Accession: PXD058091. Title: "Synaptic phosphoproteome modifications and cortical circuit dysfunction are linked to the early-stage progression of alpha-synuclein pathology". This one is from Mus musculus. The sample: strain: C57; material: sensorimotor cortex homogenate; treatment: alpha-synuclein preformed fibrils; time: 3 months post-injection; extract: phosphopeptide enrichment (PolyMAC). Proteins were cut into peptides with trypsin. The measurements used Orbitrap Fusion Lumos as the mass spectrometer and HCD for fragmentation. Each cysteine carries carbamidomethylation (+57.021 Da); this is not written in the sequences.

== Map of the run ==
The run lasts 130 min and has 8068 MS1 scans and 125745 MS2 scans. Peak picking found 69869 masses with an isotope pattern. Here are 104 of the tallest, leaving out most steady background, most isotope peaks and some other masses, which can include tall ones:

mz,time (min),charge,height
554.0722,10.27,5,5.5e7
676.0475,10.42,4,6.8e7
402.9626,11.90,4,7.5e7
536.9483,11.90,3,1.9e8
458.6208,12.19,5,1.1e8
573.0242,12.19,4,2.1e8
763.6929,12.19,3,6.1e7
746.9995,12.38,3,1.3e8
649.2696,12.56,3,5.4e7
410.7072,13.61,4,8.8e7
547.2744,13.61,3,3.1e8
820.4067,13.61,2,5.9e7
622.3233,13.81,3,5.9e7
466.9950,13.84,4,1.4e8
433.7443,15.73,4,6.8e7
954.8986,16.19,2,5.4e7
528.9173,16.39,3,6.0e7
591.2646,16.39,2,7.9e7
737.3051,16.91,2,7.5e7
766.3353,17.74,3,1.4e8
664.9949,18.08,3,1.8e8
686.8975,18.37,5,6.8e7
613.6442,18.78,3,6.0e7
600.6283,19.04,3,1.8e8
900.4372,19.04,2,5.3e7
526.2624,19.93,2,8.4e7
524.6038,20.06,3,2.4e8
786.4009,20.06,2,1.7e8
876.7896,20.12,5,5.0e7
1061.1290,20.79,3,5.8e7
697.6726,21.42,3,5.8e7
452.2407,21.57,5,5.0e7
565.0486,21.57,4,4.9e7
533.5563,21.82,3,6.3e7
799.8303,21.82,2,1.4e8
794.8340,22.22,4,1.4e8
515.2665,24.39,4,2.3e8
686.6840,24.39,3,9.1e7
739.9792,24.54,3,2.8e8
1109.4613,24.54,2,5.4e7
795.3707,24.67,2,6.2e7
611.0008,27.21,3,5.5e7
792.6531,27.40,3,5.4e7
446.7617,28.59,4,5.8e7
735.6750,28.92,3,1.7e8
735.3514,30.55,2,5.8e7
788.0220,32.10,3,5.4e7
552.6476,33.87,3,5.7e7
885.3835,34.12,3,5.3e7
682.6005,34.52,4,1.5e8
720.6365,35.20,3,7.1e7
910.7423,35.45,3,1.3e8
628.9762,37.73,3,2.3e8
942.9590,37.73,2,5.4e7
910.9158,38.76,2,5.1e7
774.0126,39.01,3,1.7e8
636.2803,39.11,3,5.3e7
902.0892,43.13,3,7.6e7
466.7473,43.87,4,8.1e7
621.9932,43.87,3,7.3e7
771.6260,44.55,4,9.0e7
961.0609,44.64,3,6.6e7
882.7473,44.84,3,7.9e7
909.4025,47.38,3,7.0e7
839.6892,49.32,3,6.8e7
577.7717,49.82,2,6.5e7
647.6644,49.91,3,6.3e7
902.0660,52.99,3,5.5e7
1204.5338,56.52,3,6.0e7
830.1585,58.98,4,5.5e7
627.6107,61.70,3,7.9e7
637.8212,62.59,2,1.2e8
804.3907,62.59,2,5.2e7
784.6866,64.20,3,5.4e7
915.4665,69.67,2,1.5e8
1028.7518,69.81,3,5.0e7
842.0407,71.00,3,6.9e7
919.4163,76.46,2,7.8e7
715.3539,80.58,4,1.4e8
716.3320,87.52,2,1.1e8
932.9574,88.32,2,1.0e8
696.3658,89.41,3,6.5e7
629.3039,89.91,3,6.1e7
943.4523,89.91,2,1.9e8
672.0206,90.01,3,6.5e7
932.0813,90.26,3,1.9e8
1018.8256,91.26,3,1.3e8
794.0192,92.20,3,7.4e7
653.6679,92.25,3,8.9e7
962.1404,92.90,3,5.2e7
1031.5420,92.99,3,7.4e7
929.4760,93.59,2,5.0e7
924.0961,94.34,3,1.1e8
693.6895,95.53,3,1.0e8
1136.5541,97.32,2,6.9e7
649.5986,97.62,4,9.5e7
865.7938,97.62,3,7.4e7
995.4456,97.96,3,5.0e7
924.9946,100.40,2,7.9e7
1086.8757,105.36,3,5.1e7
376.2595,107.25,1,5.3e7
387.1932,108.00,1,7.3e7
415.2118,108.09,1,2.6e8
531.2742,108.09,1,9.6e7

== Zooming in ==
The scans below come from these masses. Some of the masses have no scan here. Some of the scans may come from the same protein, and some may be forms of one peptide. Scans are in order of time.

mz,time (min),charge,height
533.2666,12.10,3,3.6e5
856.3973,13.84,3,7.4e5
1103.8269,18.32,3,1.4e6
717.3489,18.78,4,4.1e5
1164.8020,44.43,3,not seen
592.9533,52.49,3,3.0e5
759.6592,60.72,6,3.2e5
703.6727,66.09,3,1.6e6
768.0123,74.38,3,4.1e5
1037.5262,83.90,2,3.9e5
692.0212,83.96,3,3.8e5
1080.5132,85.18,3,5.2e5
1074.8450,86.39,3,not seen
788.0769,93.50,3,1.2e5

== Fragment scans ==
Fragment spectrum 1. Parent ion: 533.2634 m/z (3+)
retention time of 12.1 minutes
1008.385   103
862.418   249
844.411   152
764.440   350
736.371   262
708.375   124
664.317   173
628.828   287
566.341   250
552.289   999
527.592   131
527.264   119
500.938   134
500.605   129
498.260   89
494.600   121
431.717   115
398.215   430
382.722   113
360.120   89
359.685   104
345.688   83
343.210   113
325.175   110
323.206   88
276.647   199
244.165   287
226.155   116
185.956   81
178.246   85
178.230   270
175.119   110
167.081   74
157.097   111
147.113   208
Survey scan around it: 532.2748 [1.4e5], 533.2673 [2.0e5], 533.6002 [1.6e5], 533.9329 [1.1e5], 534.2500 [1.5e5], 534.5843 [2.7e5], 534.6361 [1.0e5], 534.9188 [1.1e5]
Top candidate: RSPGPGPSPTPRS[+79.9663]PK (90%)
Fragment matches:
147.11	y1
157.10	y3-H3PO4 2+
226.16	y2-H2O
244.17	y2
276.65	b6 2+
325.18	b7 2+
359.69	b8-H2O 2+
382.72	y7-H3PO4 2+
398.22	b4
431.72	y7 2+
500.61	parent-H3PO4 3+
500.94	parent-H3PO4 3+ M+1
527.26	parent-H2O 3+
527.59	parent-NH3 3+
552.29	b6
566.34	y5-H3PO4
628.83	b13-H3PO4 2+
664.32	y5
708.38	a8
736.37	b8
764.44	y7-H3PO4
844.41	y7-H2O
862.42	y7

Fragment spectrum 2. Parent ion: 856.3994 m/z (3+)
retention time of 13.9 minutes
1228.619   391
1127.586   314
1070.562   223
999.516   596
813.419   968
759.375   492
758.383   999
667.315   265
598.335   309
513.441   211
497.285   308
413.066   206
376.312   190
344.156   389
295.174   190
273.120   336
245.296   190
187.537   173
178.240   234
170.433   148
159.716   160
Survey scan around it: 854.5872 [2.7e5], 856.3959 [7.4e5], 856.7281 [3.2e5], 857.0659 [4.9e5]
Top candidate: ASNAST[+79.9663]PTKGNTETGASVSQTNHVK (50%) / ASNASTPT[+79.9663]KGNTETGASVSQTNHVK (20%) / ASNAS[+79.9663]TPTKGNTETGASVSQTNHVK (10%) / ASNASTPTKGNT[+79.9663]ETGASVSQTNHVK (5%)
Fragment matches, assuming the first:
273.12	b3
344.16	b4
497.29	y4
598.34	y5
813.42	y7
999.52	y9
1070.56	y10
1127.59	y11
1228.62	y12

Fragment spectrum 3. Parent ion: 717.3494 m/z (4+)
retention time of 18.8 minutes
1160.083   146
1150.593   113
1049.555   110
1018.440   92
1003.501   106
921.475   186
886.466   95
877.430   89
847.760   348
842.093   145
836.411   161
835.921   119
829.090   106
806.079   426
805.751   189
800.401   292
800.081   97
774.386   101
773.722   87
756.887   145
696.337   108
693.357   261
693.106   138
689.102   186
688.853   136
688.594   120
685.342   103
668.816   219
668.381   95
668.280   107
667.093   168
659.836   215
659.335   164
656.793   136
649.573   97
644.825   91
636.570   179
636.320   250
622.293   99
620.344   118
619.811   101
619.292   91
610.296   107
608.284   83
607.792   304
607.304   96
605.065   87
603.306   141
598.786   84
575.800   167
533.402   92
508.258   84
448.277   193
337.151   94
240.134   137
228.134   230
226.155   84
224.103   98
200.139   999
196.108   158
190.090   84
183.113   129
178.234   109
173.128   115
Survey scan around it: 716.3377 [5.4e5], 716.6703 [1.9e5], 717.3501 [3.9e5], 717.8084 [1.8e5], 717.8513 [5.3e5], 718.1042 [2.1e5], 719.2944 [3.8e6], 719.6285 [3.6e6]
Top candidate: NLGS[+79.9663]PPKSPTHASPQHTQTEKDSTLK (60%) / NLGSPPKS[+79.9663]PTHASPQHTQTEKDSTLK (30%)
Fragment matches, assuming the first:
200.14	a2
228.13	b2
448.28	y4
575.80	y10 2+
598.79	b11 2+
603.31	y16 3+
668.82	b13-H2O 2+
756.89	y13 2+
800.40	y14 2+
805.75	y22 3+
806.08	y22 3+ M+1
835.92	y15 2+
921.48	y8
1003.50	y18 2+
1049.56	y9
1150.59	y10

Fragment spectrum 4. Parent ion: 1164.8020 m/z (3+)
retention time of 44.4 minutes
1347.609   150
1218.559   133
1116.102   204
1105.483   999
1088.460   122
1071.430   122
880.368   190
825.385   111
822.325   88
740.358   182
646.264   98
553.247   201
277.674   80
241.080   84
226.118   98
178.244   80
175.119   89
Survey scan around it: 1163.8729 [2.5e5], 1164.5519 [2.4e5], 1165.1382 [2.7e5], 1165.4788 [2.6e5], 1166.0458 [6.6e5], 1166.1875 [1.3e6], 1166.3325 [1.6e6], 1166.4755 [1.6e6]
Top candidate: YRHLGS[+79.9663]EDDETNDEESSTEIPQFSSCSHR (40%) / YRHLGSEDDET[+79.9663]NDEESSTEIPQFSSCSHR (15%) / YRHLGSEDDETNDEES[+79.9663]STEIPQFSSCSHR (15%) / YRHLGSEDDETNDEESS[+79.9663]TEIPQFSSCSHR (10%)
Fragment matches, assuming the first:
175.12	y1
226.12	int(PQ)
553.25	y9 2+
646.26	y5
822.33	b14-H3PO4 2+
825.39	b7-H3PO4
880.37	y7
1088.46	y9-NH3
1105.48	y9
1218.56	y10
1347.61	y11

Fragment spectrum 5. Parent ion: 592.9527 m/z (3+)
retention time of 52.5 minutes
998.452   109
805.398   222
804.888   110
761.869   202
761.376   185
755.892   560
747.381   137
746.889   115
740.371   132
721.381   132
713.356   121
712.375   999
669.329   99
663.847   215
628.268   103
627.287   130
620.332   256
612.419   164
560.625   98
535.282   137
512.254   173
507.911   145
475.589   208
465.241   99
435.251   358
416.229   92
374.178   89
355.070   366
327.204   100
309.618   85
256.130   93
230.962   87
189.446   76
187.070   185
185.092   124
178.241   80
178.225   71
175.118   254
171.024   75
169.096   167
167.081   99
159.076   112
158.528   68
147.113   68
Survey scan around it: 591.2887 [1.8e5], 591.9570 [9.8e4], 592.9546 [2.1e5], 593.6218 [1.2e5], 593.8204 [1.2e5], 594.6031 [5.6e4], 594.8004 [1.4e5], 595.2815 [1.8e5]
Top candidate: APSPSGLMS[+79.9663]PSRLPGSR (98%)
Fragment matches:
167.08	int(PS-H2O)
169.10	b2
175.12	y1
185.09	int(PS)
256.13	b3
416.23	y4
435.25	y8 2+
507.91	y14 3+
535.28	y10-H3PO4 2+
620.33	y12-H3PO4 2+
663.85	y13-H3PO4 2+
669.33	y12 2+
712.38	y14-H3PO4 2+
755.89	y15-H3PO4 2+
761.38	y14 2+
804.89	y15 2+

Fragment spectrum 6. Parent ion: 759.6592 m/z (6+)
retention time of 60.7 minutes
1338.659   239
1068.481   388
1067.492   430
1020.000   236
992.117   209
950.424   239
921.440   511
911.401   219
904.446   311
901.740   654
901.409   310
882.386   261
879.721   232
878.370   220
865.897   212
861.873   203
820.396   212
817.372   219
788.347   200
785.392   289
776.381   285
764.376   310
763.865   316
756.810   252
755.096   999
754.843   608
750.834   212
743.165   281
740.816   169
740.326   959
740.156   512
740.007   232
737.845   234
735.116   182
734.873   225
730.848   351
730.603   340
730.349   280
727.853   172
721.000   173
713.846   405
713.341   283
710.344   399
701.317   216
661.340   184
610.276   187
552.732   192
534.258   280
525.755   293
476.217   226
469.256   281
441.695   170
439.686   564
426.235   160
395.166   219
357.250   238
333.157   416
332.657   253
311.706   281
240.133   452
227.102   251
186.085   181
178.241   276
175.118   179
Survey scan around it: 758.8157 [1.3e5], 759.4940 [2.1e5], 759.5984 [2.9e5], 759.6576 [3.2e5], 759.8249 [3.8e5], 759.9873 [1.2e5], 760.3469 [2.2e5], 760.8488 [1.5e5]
Top candidate: unknown

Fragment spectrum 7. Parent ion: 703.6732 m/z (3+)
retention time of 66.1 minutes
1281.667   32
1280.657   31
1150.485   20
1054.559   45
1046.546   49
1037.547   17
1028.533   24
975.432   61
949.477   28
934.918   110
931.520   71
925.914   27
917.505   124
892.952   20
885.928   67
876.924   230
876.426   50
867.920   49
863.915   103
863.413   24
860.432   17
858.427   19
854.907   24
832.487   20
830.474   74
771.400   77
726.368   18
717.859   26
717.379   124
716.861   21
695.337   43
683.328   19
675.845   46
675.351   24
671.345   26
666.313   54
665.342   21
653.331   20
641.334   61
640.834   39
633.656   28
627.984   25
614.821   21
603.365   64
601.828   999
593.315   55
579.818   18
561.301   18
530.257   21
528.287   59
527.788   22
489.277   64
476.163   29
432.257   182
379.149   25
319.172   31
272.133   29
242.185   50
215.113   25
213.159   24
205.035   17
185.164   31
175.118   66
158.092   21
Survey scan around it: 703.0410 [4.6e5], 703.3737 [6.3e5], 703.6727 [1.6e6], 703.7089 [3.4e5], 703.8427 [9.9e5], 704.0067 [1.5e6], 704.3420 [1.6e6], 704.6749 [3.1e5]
Top candidate: LKGFDTS[+79.9663]PEHSLDLGISGR (95%) / LKGFDT[+79.9663]SPEHSLDLGISGR (5%)
Fragment matches, assuming the first:
158.09	y1-NH3
175.12	y1
215.11	y2-NH3
242.19	b2
319.17	y3
432.26	y4
489.28	y5
527.79	y10 2+
561.30	b5
640.83	y12 2+
641.33	y12 2+ M+1
675.35	y13-H3PO4 2+
717.38	y7
830.47	y8
917.51	y9
949.48	y18-H3PO4 2+
1037.55	y10-NH3
1054.56	y10
1280.66	y12
1281.67	y12 M+1

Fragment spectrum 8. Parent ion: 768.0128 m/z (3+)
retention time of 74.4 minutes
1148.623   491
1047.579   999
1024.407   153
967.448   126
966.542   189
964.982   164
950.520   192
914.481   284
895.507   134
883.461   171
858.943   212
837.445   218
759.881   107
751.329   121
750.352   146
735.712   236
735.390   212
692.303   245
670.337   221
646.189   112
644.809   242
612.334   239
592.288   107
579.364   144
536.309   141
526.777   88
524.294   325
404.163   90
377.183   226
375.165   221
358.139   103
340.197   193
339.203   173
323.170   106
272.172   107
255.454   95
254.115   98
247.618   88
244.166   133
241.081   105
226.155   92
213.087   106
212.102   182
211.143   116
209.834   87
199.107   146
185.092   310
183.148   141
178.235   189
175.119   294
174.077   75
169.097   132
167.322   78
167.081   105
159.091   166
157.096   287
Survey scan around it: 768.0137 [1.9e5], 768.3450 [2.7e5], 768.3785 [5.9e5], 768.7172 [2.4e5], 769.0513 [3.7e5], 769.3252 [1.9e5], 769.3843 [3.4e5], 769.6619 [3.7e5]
Top candidate: SPSPTFSWLPNKTS[+79.9663]PPSS[+79.9663]PK (15%) / S[+79.9663]PSPTFSWLPNKTS[+79.9663]PPSSPK (10%) / SPS[+79.9663]PTFSWLPNKTS[+79.9663]PPSSPK (5%) / S[+79.9663]PSPTFSWLPNKTSPPSS[+79.9663]PK (5%)
Fragment matches, assuming the first:
157.10	a2
159.09	immonium W
167.08	b2-H2O
185.09	b2
226.16	y2-H2O
244.17	y2
254.12	b3-H2O
692.30	y6
967.45	y16 2+

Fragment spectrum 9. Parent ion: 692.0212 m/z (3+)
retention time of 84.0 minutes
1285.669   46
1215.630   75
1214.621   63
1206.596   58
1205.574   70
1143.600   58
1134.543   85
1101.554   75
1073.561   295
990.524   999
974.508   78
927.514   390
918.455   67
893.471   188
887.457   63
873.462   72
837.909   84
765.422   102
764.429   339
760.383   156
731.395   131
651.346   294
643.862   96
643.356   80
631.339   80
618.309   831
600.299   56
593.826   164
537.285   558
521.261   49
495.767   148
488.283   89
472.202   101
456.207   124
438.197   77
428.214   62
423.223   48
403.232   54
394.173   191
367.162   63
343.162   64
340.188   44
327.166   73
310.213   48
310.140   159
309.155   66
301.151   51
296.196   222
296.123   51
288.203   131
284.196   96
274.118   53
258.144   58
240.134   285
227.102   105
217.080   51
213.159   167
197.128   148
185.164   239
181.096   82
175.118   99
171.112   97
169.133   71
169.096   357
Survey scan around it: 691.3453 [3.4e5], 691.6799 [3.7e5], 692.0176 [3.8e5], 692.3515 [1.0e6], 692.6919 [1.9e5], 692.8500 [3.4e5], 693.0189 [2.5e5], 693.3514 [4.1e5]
Top candidate: AVLLASDAQACTLEEVVER (90%)
Fragment matches:
171.11	b2
175.12	y1
284.20	b3
403.23	y3
631.34	y5
760.38	y6
873.46	y7
974.51	y8
1134.54	y9
1205.57	y10

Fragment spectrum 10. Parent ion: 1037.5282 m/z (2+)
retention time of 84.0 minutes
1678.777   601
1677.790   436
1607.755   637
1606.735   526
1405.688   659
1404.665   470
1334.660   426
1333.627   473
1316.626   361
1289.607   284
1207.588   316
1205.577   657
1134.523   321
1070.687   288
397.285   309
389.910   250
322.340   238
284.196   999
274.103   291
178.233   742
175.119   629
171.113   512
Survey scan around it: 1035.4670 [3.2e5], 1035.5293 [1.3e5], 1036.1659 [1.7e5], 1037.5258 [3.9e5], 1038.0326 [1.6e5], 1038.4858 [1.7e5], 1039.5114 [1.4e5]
Same neutral mass as scan 9, in a different charge state and at about the same time. Shared peaks include that scan's b2, b3, y1, y9 and y10.
Top candidate: AVLLASDAQACTLEEVVER (99%)
Fragment matches:
171.11	b2
175.12	y1
274.10	int(ASD)
284.20	b3
397.29	b4
1134.52	y9
1205.58	y10
1316.63	y11-NH3
1333.63	y11
1404.67	y12
1606.74	y14
1677.79	y15

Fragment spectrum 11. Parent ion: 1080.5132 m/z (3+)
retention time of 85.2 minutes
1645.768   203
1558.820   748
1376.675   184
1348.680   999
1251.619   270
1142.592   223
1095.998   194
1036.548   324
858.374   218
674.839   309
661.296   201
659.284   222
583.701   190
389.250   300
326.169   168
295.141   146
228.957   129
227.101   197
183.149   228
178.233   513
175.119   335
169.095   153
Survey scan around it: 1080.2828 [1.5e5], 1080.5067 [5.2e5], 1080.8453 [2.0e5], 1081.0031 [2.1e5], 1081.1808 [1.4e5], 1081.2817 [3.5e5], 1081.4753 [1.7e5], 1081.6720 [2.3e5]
Top candidate: M[+15.9949]HSSVTQATQTS[+79.9663]PEVPLPSQSANFLDITR at M+1 (70%) / M[+15.9949]HSSVTQATQT[+79.9663]SPEVPLPSQSANFLDITR at M+1 (10%) / M[+15.9949]HSSVTQAT[+79.9663]QTSPEVPLPSQSANFLDITR at M+1 (5%)
Fragment matches, assuming the first:
175.12	y1
227.10	int(PE)
326.17	int(PEV)
389.25	y3
659.28	b6
674.84	y12 2+
858.37	b8
1036.55	y9
1251.62	y11
1348.68	y12
1558.82	y14

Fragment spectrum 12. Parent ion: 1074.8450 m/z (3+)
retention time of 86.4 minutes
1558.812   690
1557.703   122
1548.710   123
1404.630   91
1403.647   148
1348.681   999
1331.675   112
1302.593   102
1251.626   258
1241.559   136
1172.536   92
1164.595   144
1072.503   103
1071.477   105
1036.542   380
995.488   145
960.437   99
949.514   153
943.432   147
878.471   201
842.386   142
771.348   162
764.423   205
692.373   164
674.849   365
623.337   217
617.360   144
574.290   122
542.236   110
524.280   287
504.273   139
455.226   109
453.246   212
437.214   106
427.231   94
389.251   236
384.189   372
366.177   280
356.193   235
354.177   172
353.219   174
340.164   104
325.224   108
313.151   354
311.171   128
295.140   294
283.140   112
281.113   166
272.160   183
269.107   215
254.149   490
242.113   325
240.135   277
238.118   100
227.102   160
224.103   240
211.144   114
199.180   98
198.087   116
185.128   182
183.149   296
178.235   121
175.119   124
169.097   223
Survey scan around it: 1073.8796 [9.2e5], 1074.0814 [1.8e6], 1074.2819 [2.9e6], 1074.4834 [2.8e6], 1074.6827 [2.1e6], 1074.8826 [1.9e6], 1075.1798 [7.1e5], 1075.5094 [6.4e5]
Top candidate: MHSSVTQATQTS[+79.9663]PEVPLPSQSANFLDITR (98%)
Fragment matches:
175.12	y1
183.15	int(PL-CO)
211.14	int(PL)
227.10	int(PE)
269.11	b2
295.14	int(PSQ-H2O)
313.15	int(PSQ)
389.25	y3
504.27	y4
542.24	b5
574.29	y10-NH3 2+
617.36	y5
674.85	y12 2+
764.42	y6
771.35	b7
842.39	b8
878.47	y7
943.43	b9
949.51	y8
1036.54	y9
1071.48	b10
1164.60	y10
1172.54	b11
1241.56	b12-H3PO4
1251.63	y11
1331.68	y12-NH3
1348.68	y12
1558.81	y14

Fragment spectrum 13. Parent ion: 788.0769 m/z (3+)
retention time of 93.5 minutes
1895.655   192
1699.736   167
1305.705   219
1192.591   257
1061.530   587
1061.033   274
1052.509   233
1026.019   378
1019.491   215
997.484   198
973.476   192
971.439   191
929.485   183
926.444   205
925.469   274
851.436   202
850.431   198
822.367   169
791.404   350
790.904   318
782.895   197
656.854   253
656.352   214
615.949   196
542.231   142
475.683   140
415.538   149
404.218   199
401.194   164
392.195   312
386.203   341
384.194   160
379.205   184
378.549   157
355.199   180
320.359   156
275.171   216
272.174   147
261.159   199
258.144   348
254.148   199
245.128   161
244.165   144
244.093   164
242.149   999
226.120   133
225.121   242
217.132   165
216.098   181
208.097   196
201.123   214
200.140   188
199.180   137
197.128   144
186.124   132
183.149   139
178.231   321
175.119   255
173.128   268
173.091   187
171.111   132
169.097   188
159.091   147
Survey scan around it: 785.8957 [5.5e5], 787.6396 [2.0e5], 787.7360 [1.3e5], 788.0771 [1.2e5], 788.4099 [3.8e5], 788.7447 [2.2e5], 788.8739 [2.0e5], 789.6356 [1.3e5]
Top candidate: LQASIEASQELDKVFDAIEQK (90%)
Fragment matches:
225.12	b2-NH3
242.15	b2
258.14	y2-NH3
275.17	y2
386.20	y3-H2O
404.22	y3
850.43	y7
851.44	y7 M+1
925.47	y16 2+
973.48	y17-NH3 2+
1052.51	y19-NH3 2+
1061.03	y19 2+
1061.53	y19 2+ M+1
1305.71	y11

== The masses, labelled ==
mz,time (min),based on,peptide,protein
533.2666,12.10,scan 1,RSPGPGPSPTPRS[+79.9663]PK,Camsap3
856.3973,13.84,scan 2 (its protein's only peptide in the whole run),ASNAST[+79.9663]PTKGNTETGASVSQTNHVK (site uncertain),Cdk13 (rests on one peptide)
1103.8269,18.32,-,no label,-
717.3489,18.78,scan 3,NLGS[+79.9663]PPKSPTHASPQHTQTEKDSTLK (site uncertain),Bltp3b
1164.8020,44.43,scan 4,YRHLGS[+79.9663]EDDETNDEESSTEIPQFSSCSHR (only a guess),"Mast3, if the peptide is right"
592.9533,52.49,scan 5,APSPSGLMS[+79.9663]PSRLPGSR,Camsap3
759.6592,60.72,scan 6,no label,-
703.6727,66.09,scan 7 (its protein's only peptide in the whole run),LKGFDTS[+79.9663]PEHSLDLGISGR (site uncertain),Ep400 (rests on one peptide)
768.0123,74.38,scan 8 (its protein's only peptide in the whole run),SPSPTFSWLPNKTS[+79.9663]PPSS[+79.9663]PK (only a guess),"Pcyt1b, if the peptide is right (rests on one peptide)"
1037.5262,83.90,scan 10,AVLLASDAQACTLEEVVER,Inf2
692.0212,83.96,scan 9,AVLLASDAQACTLEEVVER,Inf2
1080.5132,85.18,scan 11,M[+15.9949]HSSVTQATQTS[+79.9663]PEVPLPSQSANFLDITR at M+1 (site uncertain),Bltp3b
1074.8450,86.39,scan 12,MHSSVTQATQTS[+79.9663]PEVPLPSQSANFLDITR,Bltp3b
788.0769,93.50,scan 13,LQASIEASQELDKVFDAIEQK,Inf2

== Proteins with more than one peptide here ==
- Scans 1 and 5: 2 peptides of Calmodulin-regulated spectrin-associated protein 3 (Camsap3, Q80VC9). These scans cover residues 766-780 and 1075-1091 of its 1252 residues.
- Scans 3, 11 and 12: 2 peptides of Bridge-like lipid transfer protein family member 3B (Bltp3b, A2RSJ4). These scans cover residues 411-436 and 1389-1417 of its 1457 residues.
- Scans 9, 10 and 13: 2 peptides of Inverted formin-2 (Inf2, Q0GNC1). These scans cover residues 322-340 and 902-922 of its 1273 residues.